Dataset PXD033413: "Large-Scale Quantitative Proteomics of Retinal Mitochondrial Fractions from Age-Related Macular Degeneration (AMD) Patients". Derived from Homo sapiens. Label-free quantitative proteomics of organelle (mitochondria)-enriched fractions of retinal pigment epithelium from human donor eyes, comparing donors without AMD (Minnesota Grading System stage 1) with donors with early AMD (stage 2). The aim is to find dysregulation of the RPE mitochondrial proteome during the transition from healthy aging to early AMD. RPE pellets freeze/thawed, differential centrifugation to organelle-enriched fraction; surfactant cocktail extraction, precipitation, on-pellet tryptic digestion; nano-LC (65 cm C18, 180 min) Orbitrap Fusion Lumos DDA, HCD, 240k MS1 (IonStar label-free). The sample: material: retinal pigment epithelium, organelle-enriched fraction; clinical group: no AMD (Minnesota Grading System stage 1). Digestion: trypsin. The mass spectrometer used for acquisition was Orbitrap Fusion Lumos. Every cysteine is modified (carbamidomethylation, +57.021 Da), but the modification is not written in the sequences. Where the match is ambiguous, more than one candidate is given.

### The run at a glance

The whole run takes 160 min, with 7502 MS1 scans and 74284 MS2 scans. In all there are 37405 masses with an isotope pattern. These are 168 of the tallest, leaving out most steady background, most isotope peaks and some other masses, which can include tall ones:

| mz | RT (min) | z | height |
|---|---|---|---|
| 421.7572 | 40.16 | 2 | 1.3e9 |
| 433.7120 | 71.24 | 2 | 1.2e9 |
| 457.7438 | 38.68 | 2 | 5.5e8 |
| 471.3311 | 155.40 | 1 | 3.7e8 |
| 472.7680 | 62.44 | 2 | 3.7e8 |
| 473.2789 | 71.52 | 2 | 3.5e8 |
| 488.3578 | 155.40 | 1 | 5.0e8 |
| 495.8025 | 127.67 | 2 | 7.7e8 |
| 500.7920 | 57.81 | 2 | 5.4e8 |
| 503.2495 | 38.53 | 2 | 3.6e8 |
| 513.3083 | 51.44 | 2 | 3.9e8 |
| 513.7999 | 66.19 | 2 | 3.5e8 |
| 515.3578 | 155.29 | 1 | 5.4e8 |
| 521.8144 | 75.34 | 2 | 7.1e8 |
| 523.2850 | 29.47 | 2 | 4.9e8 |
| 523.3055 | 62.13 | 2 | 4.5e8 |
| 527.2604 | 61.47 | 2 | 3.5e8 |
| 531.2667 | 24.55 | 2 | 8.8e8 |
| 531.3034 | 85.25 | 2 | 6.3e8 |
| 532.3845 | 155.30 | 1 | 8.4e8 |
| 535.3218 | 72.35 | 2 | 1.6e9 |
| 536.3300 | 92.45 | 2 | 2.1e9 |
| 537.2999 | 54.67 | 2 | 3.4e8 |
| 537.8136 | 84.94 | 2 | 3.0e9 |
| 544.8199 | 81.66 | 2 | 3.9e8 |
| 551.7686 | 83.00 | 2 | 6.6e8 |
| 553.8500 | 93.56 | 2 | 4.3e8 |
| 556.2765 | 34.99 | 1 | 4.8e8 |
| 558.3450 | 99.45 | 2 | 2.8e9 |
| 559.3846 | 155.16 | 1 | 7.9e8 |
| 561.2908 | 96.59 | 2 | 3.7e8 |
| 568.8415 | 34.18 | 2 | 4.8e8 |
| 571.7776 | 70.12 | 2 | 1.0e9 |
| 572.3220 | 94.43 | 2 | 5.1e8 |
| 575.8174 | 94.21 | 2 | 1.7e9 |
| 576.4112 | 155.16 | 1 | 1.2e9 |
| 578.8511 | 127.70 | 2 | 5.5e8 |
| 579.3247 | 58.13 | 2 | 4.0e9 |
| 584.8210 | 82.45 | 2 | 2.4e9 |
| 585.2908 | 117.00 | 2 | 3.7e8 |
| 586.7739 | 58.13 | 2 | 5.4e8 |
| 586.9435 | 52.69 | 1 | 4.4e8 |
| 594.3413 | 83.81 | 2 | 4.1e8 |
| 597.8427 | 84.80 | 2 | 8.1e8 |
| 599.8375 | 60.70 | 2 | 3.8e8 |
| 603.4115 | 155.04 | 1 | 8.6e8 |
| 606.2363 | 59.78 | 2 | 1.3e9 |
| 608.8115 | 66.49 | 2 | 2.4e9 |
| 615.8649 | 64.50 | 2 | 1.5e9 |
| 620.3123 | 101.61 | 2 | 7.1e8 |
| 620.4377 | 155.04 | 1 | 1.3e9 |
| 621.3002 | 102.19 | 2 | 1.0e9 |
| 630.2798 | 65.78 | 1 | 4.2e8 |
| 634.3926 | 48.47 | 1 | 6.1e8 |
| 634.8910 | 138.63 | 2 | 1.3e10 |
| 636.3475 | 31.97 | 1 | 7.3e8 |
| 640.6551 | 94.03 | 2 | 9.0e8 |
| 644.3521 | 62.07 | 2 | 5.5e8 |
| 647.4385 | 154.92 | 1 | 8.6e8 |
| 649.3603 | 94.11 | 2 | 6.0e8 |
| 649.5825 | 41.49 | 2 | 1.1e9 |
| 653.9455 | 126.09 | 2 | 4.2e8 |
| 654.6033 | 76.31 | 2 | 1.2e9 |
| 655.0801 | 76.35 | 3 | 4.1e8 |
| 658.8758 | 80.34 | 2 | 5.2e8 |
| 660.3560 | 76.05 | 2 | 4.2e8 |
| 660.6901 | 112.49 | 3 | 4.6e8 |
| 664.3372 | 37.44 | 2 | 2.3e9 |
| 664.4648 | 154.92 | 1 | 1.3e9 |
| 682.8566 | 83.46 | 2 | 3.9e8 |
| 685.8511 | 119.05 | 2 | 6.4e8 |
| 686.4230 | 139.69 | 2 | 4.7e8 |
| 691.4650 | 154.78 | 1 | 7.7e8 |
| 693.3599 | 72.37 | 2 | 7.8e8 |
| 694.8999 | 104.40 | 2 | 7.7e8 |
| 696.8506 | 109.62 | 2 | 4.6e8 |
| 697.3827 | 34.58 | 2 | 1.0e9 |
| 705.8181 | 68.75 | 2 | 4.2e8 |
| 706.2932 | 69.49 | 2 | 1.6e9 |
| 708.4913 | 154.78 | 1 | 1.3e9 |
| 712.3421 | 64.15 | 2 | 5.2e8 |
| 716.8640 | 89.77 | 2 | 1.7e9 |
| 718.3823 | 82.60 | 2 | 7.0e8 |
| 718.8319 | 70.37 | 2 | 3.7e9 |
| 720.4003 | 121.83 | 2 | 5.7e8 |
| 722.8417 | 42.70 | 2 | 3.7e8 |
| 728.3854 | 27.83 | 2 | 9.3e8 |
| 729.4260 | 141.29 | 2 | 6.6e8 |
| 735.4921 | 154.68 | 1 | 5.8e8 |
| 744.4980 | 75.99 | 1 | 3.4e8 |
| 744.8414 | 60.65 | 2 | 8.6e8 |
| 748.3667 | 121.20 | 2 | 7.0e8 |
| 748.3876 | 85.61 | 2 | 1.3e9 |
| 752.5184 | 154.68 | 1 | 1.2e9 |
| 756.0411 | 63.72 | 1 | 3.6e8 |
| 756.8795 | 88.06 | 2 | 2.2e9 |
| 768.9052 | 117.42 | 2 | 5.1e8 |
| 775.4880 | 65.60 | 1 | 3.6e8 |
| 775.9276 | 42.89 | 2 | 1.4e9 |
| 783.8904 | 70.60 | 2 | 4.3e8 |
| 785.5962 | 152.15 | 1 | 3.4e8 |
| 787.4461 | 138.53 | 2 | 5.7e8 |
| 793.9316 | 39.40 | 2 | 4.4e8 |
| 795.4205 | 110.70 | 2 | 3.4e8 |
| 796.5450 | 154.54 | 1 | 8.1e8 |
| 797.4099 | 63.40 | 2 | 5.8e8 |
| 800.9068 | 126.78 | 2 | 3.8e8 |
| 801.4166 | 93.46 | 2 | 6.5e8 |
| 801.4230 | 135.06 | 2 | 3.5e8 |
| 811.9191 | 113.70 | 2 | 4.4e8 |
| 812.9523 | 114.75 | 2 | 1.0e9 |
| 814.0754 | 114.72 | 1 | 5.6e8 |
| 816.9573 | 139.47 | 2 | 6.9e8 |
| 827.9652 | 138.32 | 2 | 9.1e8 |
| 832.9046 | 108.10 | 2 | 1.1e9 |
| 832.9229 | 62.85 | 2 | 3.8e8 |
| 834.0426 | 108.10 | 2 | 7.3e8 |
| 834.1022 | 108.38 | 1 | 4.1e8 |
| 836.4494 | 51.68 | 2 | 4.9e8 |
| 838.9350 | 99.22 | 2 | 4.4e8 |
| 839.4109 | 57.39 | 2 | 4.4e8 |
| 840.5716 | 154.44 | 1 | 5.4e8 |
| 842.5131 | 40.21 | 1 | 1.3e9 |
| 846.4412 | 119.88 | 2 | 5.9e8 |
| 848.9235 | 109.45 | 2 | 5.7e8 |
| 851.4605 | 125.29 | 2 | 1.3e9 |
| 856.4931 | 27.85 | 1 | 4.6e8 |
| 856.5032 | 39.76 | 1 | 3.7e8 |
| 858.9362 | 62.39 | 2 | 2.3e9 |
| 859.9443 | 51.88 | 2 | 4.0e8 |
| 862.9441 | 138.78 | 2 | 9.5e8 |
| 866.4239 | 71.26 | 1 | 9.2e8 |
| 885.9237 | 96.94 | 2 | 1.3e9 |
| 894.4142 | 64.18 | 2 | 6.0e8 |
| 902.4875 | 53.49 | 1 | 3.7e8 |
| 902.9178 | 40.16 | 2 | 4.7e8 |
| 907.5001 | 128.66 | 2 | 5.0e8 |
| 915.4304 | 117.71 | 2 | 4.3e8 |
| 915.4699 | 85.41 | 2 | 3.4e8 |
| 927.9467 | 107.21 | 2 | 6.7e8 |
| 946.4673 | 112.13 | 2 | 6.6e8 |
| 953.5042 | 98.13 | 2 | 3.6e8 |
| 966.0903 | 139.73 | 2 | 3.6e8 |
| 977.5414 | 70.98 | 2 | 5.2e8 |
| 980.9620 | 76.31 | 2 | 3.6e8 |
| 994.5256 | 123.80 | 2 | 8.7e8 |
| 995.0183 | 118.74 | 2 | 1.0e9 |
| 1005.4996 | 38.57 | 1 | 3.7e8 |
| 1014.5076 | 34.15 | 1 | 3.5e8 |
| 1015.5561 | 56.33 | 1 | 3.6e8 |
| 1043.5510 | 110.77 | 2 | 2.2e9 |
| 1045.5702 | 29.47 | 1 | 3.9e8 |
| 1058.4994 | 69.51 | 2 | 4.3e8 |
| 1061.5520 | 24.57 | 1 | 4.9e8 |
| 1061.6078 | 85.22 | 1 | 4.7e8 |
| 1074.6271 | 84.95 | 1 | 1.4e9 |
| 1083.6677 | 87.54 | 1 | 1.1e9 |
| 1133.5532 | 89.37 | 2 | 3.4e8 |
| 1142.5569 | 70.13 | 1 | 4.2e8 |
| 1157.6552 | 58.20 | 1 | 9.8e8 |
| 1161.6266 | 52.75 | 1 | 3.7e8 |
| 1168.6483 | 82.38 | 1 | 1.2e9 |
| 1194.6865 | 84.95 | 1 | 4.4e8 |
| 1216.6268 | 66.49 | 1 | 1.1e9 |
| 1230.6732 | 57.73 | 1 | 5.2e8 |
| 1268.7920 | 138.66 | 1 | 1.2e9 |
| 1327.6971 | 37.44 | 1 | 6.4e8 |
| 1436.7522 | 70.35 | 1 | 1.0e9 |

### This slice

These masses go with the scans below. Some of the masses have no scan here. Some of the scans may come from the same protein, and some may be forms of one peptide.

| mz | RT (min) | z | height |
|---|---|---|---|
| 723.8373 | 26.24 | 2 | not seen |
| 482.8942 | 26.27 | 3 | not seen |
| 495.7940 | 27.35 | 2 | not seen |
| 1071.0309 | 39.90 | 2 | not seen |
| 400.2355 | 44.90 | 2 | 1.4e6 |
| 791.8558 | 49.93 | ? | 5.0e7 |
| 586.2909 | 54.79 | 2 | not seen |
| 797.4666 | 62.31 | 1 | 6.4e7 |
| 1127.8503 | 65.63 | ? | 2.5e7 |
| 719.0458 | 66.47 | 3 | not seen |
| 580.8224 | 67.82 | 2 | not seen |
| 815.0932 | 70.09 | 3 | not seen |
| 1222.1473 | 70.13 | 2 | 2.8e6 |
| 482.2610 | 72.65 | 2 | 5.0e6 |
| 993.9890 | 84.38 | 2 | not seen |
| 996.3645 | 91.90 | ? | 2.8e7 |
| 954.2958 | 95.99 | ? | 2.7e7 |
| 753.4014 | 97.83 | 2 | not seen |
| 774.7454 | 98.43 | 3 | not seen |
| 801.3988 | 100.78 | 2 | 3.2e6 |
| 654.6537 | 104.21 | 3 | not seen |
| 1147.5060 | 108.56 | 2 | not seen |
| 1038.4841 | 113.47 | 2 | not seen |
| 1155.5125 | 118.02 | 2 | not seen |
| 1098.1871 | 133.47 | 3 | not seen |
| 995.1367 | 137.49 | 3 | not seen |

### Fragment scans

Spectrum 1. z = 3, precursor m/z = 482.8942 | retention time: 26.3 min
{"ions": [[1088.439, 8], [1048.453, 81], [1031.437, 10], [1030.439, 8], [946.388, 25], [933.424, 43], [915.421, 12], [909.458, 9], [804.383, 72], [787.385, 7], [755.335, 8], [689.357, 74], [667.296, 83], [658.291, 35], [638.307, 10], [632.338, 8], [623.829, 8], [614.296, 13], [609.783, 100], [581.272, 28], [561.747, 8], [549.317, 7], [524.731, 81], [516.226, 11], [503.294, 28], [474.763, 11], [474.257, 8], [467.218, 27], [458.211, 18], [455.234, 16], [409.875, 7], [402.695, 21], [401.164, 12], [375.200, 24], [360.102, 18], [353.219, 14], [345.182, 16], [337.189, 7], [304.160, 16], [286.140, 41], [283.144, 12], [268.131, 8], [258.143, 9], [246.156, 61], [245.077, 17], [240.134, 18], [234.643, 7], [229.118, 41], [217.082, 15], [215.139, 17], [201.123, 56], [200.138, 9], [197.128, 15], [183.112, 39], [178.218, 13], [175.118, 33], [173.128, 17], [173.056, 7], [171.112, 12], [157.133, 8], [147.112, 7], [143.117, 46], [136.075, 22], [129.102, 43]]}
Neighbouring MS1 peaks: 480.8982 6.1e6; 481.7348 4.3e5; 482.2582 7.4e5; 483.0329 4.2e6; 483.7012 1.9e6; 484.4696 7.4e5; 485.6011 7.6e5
Peak identities: [(175.118, "y(1)+"), (246.156, "y(2)+"), (375.200, "y(3)+"), (503.294, "y(4)+"), (632.338, "y(5)+"), (689.357, "y(6)+"), (345.182, "y(6)++"), (804.383, "y(7)+"), (402.695, "y(7)++"), (933.424, "y(8)+"), (467.218, "y(8)++"), (1048.453, "y(9)+"), (524.731, "y(9)++"), (581.272, "y(10)++"), (609.783, "y(11)++"), (667.296, "y(12)++"), (229.118, "b(2)+"), (286.140, "b(3)+"), (915.421, "y(8)-H2O+"), (458.211, "y(8)-H2O++"), (1030.439, "y(9)-H2O+"), (658.291, "y(12)-H2O++"), (268.131, "b(3)-H2O+"), (201.123, "a(2)+"), (258.143, "a(3)+"), (143.117, "int. GL-CO"), (171.112, "int. GL"), (173.056, "int. DG"), (217.082, "int. DE-CO"), (245.077, "int. DE"), (360.102, "int. DED"), (401.164, "int. DGLD"), (1031.437, "y(9)-H2O+ isotope")]
Peptide call: LDGLDEDGEKEAR 99%

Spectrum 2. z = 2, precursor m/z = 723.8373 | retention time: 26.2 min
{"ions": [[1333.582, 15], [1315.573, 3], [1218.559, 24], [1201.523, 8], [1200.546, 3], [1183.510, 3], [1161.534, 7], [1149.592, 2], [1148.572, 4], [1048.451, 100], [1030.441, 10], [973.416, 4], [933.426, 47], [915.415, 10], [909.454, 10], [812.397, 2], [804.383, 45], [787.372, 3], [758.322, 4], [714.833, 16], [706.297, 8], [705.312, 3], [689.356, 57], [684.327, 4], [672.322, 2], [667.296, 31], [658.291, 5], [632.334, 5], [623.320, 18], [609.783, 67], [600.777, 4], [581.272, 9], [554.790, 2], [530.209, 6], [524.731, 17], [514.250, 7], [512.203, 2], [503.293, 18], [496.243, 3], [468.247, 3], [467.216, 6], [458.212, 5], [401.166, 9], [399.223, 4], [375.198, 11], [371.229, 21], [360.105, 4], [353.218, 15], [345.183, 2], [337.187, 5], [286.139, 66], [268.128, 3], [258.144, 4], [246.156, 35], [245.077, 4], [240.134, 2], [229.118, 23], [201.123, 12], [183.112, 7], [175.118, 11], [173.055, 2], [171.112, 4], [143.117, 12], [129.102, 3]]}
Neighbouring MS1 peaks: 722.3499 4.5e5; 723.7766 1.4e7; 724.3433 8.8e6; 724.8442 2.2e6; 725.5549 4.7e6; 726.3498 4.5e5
The same neutral mass as scan 1, in a different charge state and at about the same time. Recurring here: that scan's y(7)+, y(8)+, y(8)++, y(9)+, y(9)++, y(10)++, y(11)++ and y(12)++.
Peak identities: [(175.118, "y(1)+"), (246.156, "y(2)+"), (375.198, "y(3)+"), (503.293, "y(4)+"), (632.334, "y(5)+"), (689.356, "y(6)+"), (345.183, "y(6)++"), (804.383, "y(7)+"), (933.426, "y(8)+"), (467.216, "y(8)++"), (1048.451, "y(9)+"), (524.731, "y(9)++"), (1161.534, "y(10)+"), (581.272, "y(10)++"), (1218.559, "y(11)+"), (609.783, "y(11)++"), (1333.582, "y(12)+"), (667.296, "y(12)++"), (229.118, "b(2)+"), (286.139, "b(3)+"), (399.223, "b(4)+"), (514.250, "b(5)+"), (758.322, "b(7)+"), (1201.523, "b(11)+"), (915.415, "y(8)-H2O+"), (458.212, "y(8)-H2O++"), (1030.441, "y(9)-H2O+"), (1200.546, "y(11)-H2O+"), (600.777, "y(11)-H2O++"), (1315.573, "y(12)-H2O+"), (658.291, "y(12)-H2O++"), (268.128, "b(3)-H2O+"), (496.243, "b(5)-H2O+"), (1183.510, "b(11)-H2O+"), (201.123, "a(2)+"), (258.144, "a(3)+"), (371.229, "a(4)+"), (714.833, "prec-H2O++"), (143.117, "int. GL-CO"), (171.112, "int. GL"), (173.055, "int. DG"), (245.077, "int. DE"), (360.105, "int. DED"), (401.166, "int. DGLD")]
Peptide call: LDGLDEDGEKEAR 99%

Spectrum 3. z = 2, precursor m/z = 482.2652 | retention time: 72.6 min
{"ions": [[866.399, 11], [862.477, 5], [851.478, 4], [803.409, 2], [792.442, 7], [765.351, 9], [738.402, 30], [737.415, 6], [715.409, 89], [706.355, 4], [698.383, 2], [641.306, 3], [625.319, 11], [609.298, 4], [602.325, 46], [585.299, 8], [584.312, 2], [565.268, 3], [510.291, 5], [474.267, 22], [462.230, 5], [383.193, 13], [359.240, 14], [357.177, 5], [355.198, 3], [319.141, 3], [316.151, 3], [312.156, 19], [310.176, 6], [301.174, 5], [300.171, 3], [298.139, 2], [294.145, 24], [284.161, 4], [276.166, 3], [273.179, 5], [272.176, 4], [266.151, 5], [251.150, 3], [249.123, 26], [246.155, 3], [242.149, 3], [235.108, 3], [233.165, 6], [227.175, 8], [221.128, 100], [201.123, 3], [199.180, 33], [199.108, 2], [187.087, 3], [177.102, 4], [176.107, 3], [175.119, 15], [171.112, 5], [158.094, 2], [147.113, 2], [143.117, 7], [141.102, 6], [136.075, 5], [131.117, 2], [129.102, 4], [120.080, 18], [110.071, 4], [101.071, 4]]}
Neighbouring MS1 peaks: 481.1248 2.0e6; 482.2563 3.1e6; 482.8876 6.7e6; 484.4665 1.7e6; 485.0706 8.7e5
Peak identities: [(175.119, "y(1)+"), (246.155, "y(2)+"), (359.240, "y(3)+"), (474.267, "y(4)+"), (602.325, "y(5)+"), (715.409, "y(6)+"), (862.477, "y(7)+"), (249.123, "b(2)+"), (158.094, "y(1)-NH3+"), (584.312, "y(5)-H2O+"), (585.299, "y(5)-NH3+"), (698.383, "y(6)-NH3+"), (221.128, "a(2)+"), (242.149, "int. LQ"), (357.177, "int. LQD"), (101.071, "imm Q"), (120.080, "imm F")]
Peptide call: TFLQDLAR 99%

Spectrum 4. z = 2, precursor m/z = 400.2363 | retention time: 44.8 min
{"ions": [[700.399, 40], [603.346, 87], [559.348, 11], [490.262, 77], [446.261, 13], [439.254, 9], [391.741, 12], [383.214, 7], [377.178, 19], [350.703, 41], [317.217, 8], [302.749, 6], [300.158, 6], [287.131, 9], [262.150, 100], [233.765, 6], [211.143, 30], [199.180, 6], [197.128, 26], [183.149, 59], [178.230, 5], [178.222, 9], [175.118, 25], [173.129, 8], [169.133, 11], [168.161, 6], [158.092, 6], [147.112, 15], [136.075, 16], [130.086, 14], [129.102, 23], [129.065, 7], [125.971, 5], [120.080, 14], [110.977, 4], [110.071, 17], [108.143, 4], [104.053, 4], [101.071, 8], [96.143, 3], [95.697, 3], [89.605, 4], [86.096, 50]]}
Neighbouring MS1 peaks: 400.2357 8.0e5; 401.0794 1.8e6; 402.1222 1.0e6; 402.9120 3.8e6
Peak identities: [(175.118, "y(1)+"), (262.150, "y(2)+"), (377.178, "y(3)+"), (490.262, "y(4)+"), (603.346, "y(5)+"), (700.399, "y(6)+"), (350.703, "y(6)++"), (197.128, "b(2)+"), (158.092, "y(1)-NH3+"), (169.133, "a(2)+"), (183.149, "int. PL-CO"), (211.143, "int. PL"), (439.254, "int. PLLD"), (86.096, "imm L/I")]
Peptide call: VPLLDSR 99%

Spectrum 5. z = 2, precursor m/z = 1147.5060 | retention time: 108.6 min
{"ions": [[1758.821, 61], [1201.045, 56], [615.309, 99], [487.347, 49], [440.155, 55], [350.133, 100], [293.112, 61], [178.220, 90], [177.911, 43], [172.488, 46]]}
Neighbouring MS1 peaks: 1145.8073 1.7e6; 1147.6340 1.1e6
Peak identities: [(615.309, "y(5)+"), (1758.821, "y(15)+"), (293.112, "b(2)+"), (350.133, "b(3)+")]
Peptide call: YEGWPEVVEMEGCIPQKQD 60%; alternatively something unlisted 40%

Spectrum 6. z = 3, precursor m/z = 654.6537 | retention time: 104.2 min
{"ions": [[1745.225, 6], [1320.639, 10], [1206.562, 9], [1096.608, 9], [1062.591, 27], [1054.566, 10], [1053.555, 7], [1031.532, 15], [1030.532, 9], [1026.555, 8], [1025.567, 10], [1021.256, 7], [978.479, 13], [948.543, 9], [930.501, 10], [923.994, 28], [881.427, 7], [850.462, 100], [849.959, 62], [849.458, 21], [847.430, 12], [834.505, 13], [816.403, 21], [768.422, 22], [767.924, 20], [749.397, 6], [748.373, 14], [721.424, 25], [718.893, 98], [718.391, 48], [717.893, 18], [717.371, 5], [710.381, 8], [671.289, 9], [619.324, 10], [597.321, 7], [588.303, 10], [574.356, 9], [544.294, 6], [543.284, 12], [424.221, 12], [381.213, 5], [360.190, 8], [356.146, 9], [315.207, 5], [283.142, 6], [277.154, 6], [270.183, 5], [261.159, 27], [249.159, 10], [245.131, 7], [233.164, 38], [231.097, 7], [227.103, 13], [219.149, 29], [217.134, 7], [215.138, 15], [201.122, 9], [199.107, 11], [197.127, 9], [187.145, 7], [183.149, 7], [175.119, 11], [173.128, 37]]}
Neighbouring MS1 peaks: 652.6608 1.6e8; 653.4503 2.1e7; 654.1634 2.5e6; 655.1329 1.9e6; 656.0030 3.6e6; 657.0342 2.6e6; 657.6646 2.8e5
Peak identities: [(381.213, "y(3)+"), (619.324, "y(5)+"), (748.373, "y(6)+"), (847.430, "y(7)+"), (424.221, "y(7)++"), (978.479, "y(8)+"), (1206.562, "y(10)+"), (881.427, "y(15)++"), (201.122, "b(2)+"), (277.154, "y(2)-NH3+"), (173.128, "a(2)+"), (270.183, "a(3)+")]
Peptide call: SLPEETVDLMVEHTSFK 90%

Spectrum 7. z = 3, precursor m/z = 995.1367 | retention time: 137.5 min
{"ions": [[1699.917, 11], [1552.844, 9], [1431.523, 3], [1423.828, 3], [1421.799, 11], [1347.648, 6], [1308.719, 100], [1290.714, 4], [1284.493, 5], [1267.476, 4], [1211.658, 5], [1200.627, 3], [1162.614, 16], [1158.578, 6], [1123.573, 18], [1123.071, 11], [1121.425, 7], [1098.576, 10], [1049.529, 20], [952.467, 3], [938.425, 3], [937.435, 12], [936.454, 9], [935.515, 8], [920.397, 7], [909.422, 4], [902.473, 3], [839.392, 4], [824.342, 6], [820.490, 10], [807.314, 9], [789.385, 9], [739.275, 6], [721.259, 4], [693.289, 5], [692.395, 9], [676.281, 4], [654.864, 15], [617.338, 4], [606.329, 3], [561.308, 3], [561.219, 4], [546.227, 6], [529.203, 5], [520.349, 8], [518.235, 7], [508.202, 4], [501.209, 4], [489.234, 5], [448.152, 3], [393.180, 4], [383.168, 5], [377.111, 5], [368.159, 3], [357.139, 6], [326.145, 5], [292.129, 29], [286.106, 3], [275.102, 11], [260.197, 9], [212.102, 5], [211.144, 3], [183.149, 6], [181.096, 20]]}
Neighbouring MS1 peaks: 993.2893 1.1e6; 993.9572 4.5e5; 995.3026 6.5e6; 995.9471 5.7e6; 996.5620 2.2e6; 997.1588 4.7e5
Peak identities: [(260.197, "y(2)+"), (520.349, "y(4)+"), (692.395, "y(6)+"), (820.490, "y(7)+"), (935.515, "y(8)+"), (1098.576, "y(9)+"), (1211.658, "y(10)+"), (606.329, "y(10)++"), (1308.719, "y(11)+"), (654.864, "y(11)++"), (1421.799, "y(12)+"), (1552.844, "y(13)+"), (1699.917, "y(14)+"), (1123.071, "y(19)++"), (1158.578, "y(20)++"), (292.129, "b(2)+"), (393.180, "b(3)+"), (508.202, "b(4)+"), (739.275, "b(6)+"), (1121.425, "b(10)+"), (1284.493, "b(11)+"), (1290.714, "y(11)-H2O+"), (275.102, "b(2)-NH3+"), (721.259, "b(6)-H2O+"), (1267.476, "b(11)-NH3+"), (183.149, "int. IP-CO"), (211.144, "int. IP"), (212.102, "int. PN"), (326.145, "int. PNN"), (368.159, "int. GYF"), (377.111, "int. TDC"), (383.168, "int. PNNG"), (448.152, "int. TDCA"), (489.234, "int. PLYD"), (546.227, "int. PNNGY"), (1123.573, "y(19)++ isotope")]
Peptide call: YQTDCAPNNGYFMIPLYDKGDFILK 99%

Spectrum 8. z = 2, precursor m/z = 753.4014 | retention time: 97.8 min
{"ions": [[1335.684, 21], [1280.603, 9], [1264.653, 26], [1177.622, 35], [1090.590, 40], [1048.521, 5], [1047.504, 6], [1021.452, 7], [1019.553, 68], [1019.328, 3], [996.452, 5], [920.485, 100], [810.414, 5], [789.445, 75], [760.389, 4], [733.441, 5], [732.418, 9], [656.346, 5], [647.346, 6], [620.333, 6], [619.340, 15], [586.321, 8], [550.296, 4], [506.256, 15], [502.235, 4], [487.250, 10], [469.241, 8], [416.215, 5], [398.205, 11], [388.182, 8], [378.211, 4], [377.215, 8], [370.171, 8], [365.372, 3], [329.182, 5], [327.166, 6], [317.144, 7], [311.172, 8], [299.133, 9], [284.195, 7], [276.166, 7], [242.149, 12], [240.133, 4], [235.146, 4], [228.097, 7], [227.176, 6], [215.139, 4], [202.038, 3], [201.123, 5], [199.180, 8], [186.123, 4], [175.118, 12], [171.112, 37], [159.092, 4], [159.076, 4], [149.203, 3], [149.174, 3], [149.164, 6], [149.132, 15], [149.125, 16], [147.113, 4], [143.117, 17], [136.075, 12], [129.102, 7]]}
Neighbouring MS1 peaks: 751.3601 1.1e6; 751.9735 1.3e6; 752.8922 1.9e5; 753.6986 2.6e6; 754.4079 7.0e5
Peak identities: [(175.118, "y(1)+"), (276.166, "y(2)+"), (377.215, "y(3)+"), (506.256, "y(4)+"), (619.340, "y(5)+"), (732.418, "y(6)+"), (789.445, "y(7)+"), (920.485, "y(8)+"), (1019.553, "y(9)+"), (1090.590, "y(10)+"), (1177.622, "y(11)+"), (1264.653, "y(12)+"), (1335.684, "y(13)+"), (171.112, "b(2)+"), (242.149, "b(3)+"), (329.182, "b(4)+"), (416.215, "b(5)+"), (487.250, "b(6)+"), (586.321, "b(7)+"), (311.172, "b(4)-H2O+"), (398.205, "b(5)-H2O+"), (469.241, "b(6)-H2O+"), (143.117, "a(2)+"), (159.076, "int. AS"), (199.180, "int. LI-CO"), (227.176, "int. LI"), (284.195, "int. GLI"), (317.144, "int. AASS")]
Peptide call: VAASSAVMGLIETTR 99%

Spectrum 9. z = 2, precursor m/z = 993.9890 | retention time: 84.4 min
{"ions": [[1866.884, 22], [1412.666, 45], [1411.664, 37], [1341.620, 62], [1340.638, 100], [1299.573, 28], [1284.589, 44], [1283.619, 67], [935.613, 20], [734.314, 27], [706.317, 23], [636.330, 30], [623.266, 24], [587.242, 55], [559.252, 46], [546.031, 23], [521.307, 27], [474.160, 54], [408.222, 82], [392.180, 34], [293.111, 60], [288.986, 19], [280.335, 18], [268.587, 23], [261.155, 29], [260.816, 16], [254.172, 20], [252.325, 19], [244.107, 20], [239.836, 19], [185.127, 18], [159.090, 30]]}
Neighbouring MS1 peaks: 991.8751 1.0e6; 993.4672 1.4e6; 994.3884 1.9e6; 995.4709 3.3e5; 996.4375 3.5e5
Peak identities: [(623.266, "y(5)+"), (1283.619, "y(11)+"), (1340.638, "y(12)+"), (1411.664, "y(13)+"), (293.111, "b(2)+"), (392.180, "b(3)+"), (1412.666, "y(13)+ isotope")]
Peptide call: YEVALAGPALELHNCMAK 90%

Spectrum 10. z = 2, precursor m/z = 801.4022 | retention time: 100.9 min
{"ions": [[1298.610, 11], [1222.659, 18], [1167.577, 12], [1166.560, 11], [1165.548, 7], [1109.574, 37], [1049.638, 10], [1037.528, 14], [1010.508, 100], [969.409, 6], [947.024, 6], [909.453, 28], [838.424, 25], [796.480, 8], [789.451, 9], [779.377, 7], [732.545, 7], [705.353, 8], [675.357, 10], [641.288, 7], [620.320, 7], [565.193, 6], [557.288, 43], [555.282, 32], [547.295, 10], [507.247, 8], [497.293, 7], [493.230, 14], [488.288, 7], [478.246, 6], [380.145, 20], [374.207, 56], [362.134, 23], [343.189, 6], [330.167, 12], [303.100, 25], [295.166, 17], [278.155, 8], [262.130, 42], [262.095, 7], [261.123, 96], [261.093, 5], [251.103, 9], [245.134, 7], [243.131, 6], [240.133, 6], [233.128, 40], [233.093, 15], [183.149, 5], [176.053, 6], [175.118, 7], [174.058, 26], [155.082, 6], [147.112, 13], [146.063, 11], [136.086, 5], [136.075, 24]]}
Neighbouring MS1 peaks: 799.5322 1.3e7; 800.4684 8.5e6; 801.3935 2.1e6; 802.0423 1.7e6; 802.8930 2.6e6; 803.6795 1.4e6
Peak identities: [(175.118, "y(1)+"), (547.295, "y(4)+"), (675.357, "y(5)+"), (838.424, "y(6)+"), (909.453, "y(7)+"), (1010.508, "y(8)+"), (1109.574, "y(9)+"), (555.282, "y(9)++"), (1222.659, "y(10)+"), (251.103, "b(2)+"), (380.145, "b(3)+"), (493.230, "b(4)+"), (233.093, "b(2)-H2O+"), (362.134, "b(3)-H2O+"), (330.167, "int. SEL"), (136.075, "imm Y")]
Peptide call: YSELVTAYQMLQR 99%

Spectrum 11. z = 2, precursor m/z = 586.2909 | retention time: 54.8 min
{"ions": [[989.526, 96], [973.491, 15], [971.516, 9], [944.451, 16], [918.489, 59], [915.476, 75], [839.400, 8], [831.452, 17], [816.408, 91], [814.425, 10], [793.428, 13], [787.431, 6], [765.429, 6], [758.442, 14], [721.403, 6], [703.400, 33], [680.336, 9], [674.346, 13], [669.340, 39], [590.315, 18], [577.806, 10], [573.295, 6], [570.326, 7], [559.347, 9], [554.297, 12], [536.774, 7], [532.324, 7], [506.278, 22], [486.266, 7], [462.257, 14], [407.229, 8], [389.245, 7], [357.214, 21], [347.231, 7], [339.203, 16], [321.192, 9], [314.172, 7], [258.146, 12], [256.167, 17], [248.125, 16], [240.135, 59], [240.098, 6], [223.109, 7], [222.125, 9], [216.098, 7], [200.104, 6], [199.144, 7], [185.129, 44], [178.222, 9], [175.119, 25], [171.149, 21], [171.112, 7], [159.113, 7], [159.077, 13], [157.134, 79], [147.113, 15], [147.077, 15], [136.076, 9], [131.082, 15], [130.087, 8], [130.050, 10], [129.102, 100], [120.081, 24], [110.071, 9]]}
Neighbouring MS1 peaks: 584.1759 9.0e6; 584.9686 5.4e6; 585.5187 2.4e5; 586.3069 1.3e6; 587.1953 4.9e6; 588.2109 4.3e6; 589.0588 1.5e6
Peak identities: [(147.077, "y(1)+"), (248.125, "y(2)+"), (680.336, "b(7)+"), (793.428, "b(8)+"), (130.050, "y(1)-NH3+"), (816.408, "y(8)-H2O+"), (765.429, "a(8)+"), (110.071, "imm H")]
Peptide call: SIHGVGELMTQ 55%; alternatively something unlisted 45%

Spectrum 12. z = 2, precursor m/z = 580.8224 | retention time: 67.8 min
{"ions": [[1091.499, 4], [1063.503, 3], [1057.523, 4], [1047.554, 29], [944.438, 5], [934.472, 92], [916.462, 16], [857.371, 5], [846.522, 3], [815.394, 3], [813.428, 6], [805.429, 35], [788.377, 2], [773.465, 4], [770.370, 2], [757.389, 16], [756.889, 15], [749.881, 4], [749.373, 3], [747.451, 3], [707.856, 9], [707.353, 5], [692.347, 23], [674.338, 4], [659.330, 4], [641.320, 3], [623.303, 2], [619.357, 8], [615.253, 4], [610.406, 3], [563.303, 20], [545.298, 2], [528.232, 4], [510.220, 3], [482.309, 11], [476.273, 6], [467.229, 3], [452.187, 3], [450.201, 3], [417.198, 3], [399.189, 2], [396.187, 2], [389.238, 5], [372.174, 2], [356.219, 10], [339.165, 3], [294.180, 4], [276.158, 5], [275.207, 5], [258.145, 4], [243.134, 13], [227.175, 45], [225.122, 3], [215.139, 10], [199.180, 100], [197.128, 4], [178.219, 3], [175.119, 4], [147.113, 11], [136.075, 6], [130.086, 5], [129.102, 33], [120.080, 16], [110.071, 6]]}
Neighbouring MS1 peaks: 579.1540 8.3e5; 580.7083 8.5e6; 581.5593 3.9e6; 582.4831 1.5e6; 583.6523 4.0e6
Peak identities: [(147.113, "y(1)+"), (276.158, "y(2)+"), (389.238, "y(3)+"), (476.273, "y(4)+"), (563.303, "y(5)+"), (692.347, "y(6)+"), (805.429, "y(7)+"), (934.472, "y(8)+"), (1047.554, "y(9)+"), (227.175, "b(2)+"), (356.219, "b(3)+"), (129.102, "y(1)-H2O+"), (130.086, "y(1)-NH3+"), (258.145, "y(2)-H2O+"), (545.298, "y(5)-H2O+"), (674.338, "y(6)-H2O+"), (916.462, "y(8)-H2O+"), (199.180, "a(2)+"), (215.139, "int. LE-CO"), (225.122, "int. LE-H2O"), (243.134, "int. LE"), (372.174, "int. ELE"), (417.198, "int. LESS")]
Peptide call: ILELESSLEK 99%

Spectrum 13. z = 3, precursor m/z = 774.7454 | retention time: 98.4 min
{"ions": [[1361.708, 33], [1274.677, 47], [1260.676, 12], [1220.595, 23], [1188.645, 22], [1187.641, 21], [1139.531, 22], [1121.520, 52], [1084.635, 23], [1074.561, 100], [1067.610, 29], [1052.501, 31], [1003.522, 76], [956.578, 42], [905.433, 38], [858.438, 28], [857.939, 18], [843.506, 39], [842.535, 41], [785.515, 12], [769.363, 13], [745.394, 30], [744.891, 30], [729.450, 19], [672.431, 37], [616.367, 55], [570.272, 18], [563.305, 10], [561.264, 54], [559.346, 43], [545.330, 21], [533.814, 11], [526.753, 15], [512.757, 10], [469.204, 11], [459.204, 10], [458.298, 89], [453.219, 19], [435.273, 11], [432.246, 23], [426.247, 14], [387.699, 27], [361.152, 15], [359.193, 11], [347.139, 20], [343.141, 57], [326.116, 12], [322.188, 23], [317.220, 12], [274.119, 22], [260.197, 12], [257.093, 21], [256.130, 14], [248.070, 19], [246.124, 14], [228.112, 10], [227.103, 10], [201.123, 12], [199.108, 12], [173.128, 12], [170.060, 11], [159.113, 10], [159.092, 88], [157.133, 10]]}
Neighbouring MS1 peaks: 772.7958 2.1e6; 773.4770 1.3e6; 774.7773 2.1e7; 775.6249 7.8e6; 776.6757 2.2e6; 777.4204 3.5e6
Peak identities: [(260.197, "y(2)+"), (458.298, "y(4)+"), (559.346, "y(5)+"), (672.431, "y(6)+"), (785.515, "y(7)+"), (842.535, "y(8)+"), (956.578, "y(9)+"), (1084.635, "y(10)+"), (322.188, "b(3)+"), (435.273, "b(4)+"), (387.699, "b(7)++"), (905.433, "b(8)+"), (453.219, "b(8)++"), (1052.501, "b(9)+"), (526.753, "b(9)++"), (1139.531, "b(10)+"), (570.272, "b(10)++"), (769.363, "b(14)++"), (1067.610, "y(10)-NH3+"), (533.814, "y(10)-H2O++"), (1121.520, "b(10)-H2O+"), (561.264, "b(10)-H2O++"), (1220.595, "b(11)-H2O+"), (157.133, "a(2)+"), (199.108, "int. TP")]
Peptide call: AIHIHSDMFSVQNGLLTPTLK 99%

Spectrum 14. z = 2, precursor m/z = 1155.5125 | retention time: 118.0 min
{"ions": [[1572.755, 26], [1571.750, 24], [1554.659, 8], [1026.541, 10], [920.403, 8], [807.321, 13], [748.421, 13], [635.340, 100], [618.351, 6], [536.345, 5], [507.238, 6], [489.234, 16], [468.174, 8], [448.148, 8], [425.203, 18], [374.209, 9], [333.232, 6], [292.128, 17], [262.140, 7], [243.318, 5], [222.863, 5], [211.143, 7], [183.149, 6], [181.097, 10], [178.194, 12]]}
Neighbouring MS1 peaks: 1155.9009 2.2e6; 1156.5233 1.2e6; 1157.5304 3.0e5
Against scan 7, this peptide measures about 673.38 Da lighter. Shared peaks include scan 7's b(2)+. Shifted by that mass: scan 7's y(8)+ to 262.140 (y(2)+ here), y(9)+ to 425.203 (y(3)+ here), y(11)+ to 635.340 (y(5)+ here), y(12)+ to 748.421 (y(6)+ here), y(14)+ to 1026.541 (y(8)+ here).
Peak identities: [(262.140, "y(2)+"), (425.203, "y(3)+"), (635.340, "y(5)+"), (748.421, "y(6)+"), (1026.541, "y(8)+"), (1571.750, "y(13)+"), (292.128, "b(2)+"), (183.149, "int. IP-CO"), (211.143, "int. IP"), (374.209, "int. PLY"), (448.148, "int. TDCA"), (489.234, "int. PLYD"), (1572.755, "y(13)+ isotope")]
Peptide call: YQTDCAPNNGYFMIPLYDK 90%

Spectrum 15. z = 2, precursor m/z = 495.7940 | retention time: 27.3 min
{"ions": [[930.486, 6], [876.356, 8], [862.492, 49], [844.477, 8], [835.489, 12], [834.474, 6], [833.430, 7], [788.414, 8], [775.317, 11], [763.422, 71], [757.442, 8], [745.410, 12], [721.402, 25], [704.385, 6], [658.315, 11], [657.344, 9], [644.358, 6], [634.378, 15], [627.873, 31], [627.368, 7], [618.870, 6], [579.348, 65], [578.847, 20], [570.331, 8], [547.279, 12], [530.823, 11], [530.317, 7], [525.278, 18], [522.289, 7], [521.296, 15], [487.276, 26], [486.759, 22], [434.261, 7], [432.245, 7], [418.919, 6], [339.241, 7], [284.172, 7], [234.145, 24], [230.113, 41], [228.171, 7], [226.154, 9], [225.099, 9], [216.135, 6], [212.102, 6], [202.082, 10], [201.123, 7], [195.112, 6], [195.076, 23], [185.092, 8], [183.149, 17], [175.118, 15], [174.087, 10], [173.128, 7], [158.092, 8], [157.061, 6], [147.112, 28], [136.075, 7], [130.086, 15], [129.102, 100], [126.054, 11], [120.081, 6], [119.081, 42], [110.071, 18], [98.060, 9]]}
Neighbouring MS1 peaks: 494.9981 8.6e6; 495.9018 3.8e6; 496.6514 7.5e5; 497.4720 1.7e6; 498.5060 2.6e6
Peak identities: [(147.112, "y(1)+"), (234.145, "y(2)+"), (434.261, "y(4)+"), (521.296, "y(5)+"), (634.378, "y(6)+"), (763.422, "y(7)+"), (862.492, "y(8)+"), (228.171, "b(2)+"), (644.358, "b(6)+"), (757.442, "b(7)+"), (844.477, "b(8)+"), (129.102, "y(1)-H2O+"), (130.086, "y(1)-NH3+"), (216.135, "y(2)-H2O+"), (745.410, "y(7)-H2O+"), (487.276, "prec-NH3++")]
Peptide call: KVEISSLSK 99%

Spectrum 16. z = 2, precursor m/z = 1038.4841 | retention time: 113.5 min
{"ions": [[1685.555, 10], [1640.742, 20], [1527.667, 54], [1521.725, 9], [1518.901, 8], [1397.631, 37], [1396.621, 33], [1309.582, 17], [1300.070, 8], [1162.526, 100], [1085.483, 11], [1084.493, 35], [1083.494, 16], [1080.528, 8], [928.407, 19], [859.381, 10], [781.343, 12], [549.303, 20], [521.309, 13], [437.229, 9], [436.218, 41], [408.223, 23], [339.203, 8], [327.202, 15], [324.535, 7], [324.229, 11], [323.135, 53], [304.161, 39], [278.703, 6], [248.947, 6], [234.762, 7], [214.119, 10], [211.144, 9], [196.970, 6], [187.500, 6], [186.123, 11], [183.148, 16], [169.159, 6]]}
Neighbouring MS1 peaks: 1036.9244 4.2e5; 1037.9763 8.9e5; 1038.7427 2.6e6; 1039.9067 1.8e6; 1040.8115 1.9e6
Peak identities: [(304.161, "y(2)+"), (781.343, "y(6)+"), (928.407, "y(7)+"), (1162.526, "y(9)+"), (1309.582, "y(10)+"), (1396.621, "y(11)+"), (1527.667, "y(12)+"), (1640.742, "y(13)+"), (323.135, "b(4)+"), (436.218, "b(5)+"), (549.303, "b(6)+"), (408.223, "a(5)+"), (521.309, "a(6)+"), (183.148, "int. PI-CO"), (211.144, "int. PI"), (324.229, "int. PII"), (339.203, "int. GAPI"), (1397.631, "y(11)+ isotope")]
Peptide call: N(-nh3)GAPIIMSFPHFYQADER 70%; alternatively something unlisted 30%

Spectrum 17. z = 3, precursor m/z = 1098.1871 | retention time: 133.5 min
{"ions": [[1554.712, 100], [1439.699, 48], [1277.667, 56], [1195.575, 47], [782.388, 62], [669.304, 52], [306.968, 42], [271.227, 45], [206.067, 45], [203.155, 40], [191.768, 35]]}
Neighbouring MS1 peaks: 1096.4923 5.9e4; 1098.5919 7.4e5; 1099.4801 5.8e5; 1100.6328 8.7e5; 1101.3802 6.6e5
Peak identities: [(669.304, "y(5)+"), (782.388, "y(6)+"), (1195.575, "y(10)+"), (1554.712, "b(14)+")]
Peptide call: YMSRPVMSGPGLYDPTTIMNADILAYCQK 60%; alternatively something unlisted 40%

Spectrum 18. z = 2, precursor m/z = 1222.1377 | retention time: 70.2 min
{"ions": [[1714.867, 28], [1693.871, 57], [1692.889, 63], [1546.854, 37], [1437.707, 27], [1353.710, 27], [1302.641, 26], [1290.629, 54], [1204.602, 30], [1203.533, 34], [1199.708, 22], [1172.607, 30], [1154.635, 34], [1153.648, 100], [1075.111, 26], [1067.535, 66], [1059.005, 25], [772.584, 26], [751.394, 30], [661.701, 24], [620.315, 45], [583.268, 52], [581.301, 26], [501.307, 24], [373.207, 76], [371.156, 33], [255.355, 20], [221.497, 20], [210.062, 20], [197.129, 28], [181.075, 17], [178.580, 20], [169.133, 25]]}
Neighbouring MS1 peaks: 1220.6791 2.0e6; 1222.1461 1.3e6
Peak identities: [(373.207, "y(3)+"), (501.307, "y(4)+"), (1153.648, "y(10)+"), (1353.710, "y(12)+"), (1692.889, "y(15)+"), (1067.535, "y(20)++"), (1172.607, "y(22)++"), (197.129, "b(2)+"), (751.394, "b(8)+"), (1290.629, "b(13)+"), (1714.867, "b(17)+"), (1059.005, "y(20)-NH3++"), (169.133, "a(2)+"), (371.156, "int. PSAD")]
Peptide call: VPLPSADAPNQAEPDVLVEKPEK 90%

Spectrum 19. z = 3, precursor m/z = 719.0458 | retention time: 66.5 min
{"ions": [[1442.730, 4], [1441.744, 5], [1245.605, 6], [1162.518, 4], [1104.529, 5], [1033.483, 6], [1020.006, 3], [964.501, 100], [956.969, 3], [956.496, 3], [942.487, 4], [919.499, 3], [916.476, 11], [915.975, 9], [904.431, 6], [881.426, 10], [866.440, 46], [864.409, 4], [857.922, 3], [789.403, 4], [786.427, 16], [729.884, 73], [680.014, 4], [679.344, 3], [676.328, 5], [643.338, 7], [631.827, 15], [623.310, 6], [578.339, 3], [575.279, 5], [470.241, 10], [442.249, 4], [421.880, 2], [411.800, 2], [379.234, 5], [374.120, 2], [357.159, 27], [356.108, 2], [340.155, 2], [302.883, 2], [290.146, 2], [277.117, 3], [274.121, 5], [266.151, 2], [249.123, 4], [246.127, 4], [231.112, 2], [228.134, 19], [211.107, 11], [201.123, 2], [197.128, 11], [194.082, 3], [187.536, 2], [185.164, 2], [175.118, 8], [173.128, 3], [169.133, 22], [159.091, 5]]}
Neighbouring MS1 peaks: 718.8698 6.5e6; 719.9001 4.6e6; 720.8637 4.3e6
Peak identities: [(175.118, "y(1)+"), (881.426, "y(8)+"), (631.827, "y(12)++"), (729.884, "y(14)++"), (786.427, "y(15)++"), (866.440, "y(16)++"), (915.975, "y(17)++"), (964.501, "y(18)++"), (643.338, "y(18)+++"), (228.134, "b(2)+"), (864.409, "y(8)-NH3+"), (1245.605, "y(12)-NH3+"), (623.310, "y(12)-NH3++"), (1441.744, "y(14)-NH3+"), (857.922, "y(16)-NH3++"), (211.107, "b(2)-NH3+"), (169.133, "int. PV-CO"), (197.128, "int. PV"), (246.127, "int. CL-CO"), (274.121, "int. CL"), (357.159, "int. PVC"), (470.241, "int. PVCL"), (578.339, "int. PVPGAR"), (916.476, "y(17)++ isotope")]
Peptide call: VQPVCLPVPGARPPPGTPCR 90%
Likely also present: EFEEDLTGIDDR/2 at m/z 719.82, with b(2)+ 277.117, y(2)+ 290.146, y(5)+ 575.279, y(6)+ 676.328, y(7)+ 789.403, y(8)+ 904.431, y(9)+ 1033.483, y(10)+ 1162.518

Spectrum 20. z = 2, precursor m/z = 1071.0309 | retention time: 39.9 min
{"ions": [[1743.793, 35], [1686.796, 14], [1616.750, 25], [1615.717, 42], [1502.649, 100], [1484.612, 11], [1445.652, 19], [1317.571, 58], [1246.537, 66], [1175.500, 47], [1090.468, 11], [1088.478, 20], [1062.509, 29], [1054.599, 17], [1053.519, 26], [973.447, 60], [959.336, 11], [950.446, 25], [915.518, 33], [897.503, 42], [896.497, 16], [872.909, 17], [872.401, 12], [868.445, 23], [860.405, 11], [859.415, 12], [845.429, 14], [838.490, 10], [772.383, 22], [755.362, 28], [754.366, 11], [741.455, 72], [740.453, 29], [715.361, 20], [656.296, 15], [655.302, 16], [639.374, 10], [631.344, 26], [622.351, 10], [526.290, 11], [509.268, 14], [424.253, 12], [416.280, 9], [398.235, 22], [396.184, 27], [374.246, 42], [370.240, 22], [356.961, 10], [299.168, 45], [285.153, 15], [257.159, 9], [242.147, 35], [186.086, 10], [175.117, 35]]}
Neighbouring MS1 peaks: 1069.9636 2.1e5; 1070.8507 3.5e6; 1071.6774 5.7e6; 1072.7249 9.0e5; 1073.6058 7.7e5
Peak identities: [(175.117, "y(1)+"), (374.246, "y(3)+"), (715.361, "y(6)+"), (772.383, "y(7)+"), (859.415, "y(8)+"), (973.447, "y(9)+"), (1088.478, "y(10)+"), (1175.500, "y(11)+"), (1246.537, "y(12)+"), (1317.571, "y(13)+"), (1445.652, "y(14)+"), (1502.649, "y(15)+"), (1686.796, "y(17)+"), (1743.793, "y(18)+"), (872.401, "y(18)++"), (950.446, "y(20)++"), (242.147, "b(2)+"), (299.168, "b(3)+"), (398.235, "b(4)+"), (526.290, "b(6)+"), (639.374, "b(7)+"), (754.366, "y(7)-H2O+"), (755.362, "y(7)-NH3+"), (509.268, "b(6)-NH3+"), (622.351, "b(7)-NH3+"), (370.240, "a(4)+"), (1062.509, "prec-NH3++"), (285.153, "int. QGV"), (872.909, "y(18)++ isotope")]
Peptide call: LQGVGALGQAASDNSGPEDAKR 99%

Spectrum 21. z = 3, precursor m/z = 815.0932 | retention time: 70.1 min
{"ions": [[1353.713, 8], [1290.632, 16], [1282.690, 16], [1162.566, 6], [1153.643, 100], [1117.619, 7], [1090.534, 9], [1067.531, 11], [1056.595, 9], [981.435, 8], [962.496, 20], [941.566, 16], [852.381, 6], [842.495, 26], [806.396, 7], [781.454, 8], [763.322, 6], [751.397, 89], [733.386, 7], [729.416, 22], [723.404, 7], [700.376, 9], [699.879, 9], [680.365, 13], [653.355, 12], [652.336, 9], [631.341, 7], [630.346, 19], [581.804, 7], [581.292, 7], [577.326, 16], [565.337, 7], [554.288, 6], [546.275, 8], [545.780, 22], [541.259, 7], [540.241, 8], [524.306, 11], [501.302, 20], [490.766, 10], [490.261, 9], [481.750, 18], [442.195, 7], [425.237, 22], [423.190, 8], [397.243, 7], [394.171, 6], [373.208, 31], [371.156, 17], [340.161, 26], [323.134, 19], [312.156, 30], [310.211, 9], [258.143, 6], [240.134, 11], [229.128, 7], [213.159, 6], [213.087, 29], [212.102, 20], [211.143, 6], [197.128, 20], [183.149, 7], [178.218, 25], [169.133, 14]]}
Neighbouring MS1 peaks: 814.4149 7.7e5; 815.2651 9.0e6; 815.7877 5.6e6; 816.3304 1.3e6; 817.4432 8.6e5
The same neutral mass as scan 18, at another charge and at about the same time. The peaks in common include that scan's b(2)+, b(8)+, b(13)+, y(3)+, y(4)+, y(10)+, y(12)+ and y(20)++.
Peak identities: [(373.208, "y(3)+"), (501.302, "y(4)+"), (630.346, "y(5)+"), (729.416, "y(6)+"), (842.495, "y(7)+"), (941.566, "y(8)+"), (1056.595, "y(9)+"), (1153.643, "y(10)+"), (577.326, "y(10)++"), (1282.690, "y(11)+"), (1353.713, "y(12)+"), (1067.531, "y(20)++"), (197.128, "b(2)+"), (310.211, "b(3)+"), (565.337, "b(6)+"), (680.365, "b(7)+"), (751.397, "b(8)+"), (962.496, "b(10)+"), (1290.632, "b(13)+"), (258.143, "y(2)-H2O+"), (733.386, "b(8)-H2O+"), (169.133, "a(2)+"), (723.404, "a(8)+"), (183.149, "int. PL-CO"), (211.143, "int. PL"), (212.102, "int. PN"), (213.087, "int. PD"), (213.159, "int. VL"), (312.156, "int. PDV"), (340.161, "int. PNQ"), (371.156, "int. PSAD"), (425.237, "int. PDVL"), (442.195, "int. PSADA"), (524.306, "int. PDVLV"), (540.241, "int. PNQAE"), (581.292, "int. PLPSAD")]
Peptide call: VPLPSADAPNQAEPDVLVEKPEK 90%; alternatively PVLPSADAPNQAEPDVLVEKPEK 5%
The order of two neighbouring residues is in doubt.

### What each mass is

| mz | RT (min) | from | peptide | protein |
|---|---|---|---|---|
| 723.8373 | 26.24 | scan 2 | LDGLDEDGEKEAR | LRPAP1 |
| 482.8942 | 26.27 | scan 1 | LDGLDEDGEKEAR | LRPAP1 |
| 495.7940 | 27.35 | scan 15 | KVEISSLSK | GOLGA4 |
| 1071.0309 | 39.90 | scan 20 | LQGVGALGQAASDNSGPEDAKR | NOMO2 (or a close relative) |
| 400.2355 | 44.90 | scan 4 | VPLLDSR | PRSS33 |
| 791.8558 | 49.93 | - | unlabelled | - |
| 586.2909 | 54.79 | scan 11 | SIHGVGELMTQ (uncertain) | ITPR1, if the peptide is right |
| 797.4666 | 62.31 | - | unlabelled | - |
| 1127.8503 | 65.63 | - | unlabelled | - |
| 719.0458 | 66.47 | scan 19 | VQPVCLPVPGARPPPGTPCR | PRSS33 |
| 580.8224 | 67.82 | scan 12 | ILELESSLEK | GOLGA4 |
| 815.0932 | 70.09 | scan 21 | VPLPSADAPNQAEPDVLVEKPEK | PDZD8 |
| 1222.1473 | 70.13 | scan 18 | VPLPSADAPNQAEPDVLVEKPEK | PDZD8 |
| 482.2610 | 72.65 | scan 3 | TFLQDLAR | EI24 |
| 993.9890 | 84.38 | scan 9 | YEVALAGPALELHNCMAK | BABAM1 |
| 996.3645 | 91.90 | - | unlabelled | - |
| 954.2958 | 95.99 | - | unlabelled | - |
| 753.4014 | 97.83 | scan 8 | VAASSAVMGLIETTR | ECHDC2 |
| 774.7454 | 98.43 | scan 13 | AIHIHSDMFSVQNGLLTPTLK | ACSL6 |
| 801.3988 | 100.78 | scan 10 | YSELVTAYQMLQR | GOLGA4 |
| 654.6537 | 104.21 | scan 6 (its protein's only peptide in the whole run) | SLPEETVDLMVEHTSFK | SULT1A2 (rests on one peptide) |
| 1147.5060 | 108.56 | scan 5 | YEGWPEVVEMEGCIPQKQD (uncertain) | FAM3C, if the peptide is right |
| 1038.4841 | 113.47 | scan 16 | N(-nh3)GAPIIMSFPHFYQADER (uncertain) | SCARB2, if the peptide is right |
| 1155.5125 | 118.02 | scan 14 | YQTDCAPNNGYFMIPLYDK | NOMO2 (or a close relative) |
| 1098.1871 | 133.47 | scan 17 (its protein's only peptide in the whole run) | YMSRPVMSGPGLYDPTTIMNADILAYCQK (uncertain) | CNIH1, if the peptide is right (rests on one peptide) |
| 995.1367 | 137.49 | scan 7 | YQTDCAPNNGYFMIPLYDKGDFILK | NOMO2 (or a close relative) |

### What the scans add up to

- Scans 4 and 19: 2 peptides of Serine protease 33 (PRSS33, Q8NF86). These scans cover residues 142-161 and 185-191 of its 280 residues.
- Scans 7, 14 and 20: 3 peptides of BOS complex subunit NOMO2 (NOMO2, Q5JPE7). These scans cover residues 67-91 and 1191-1212 of its 1267 residues. Each could also come from a close relative.
- Scans 10, 12 and 15: 3 peptides of Golgin subfamily A member 4 (GOLGA4, Q13439). These scans cover residues 157-169, 569-578 and 1366-1374 of its 2230 residues.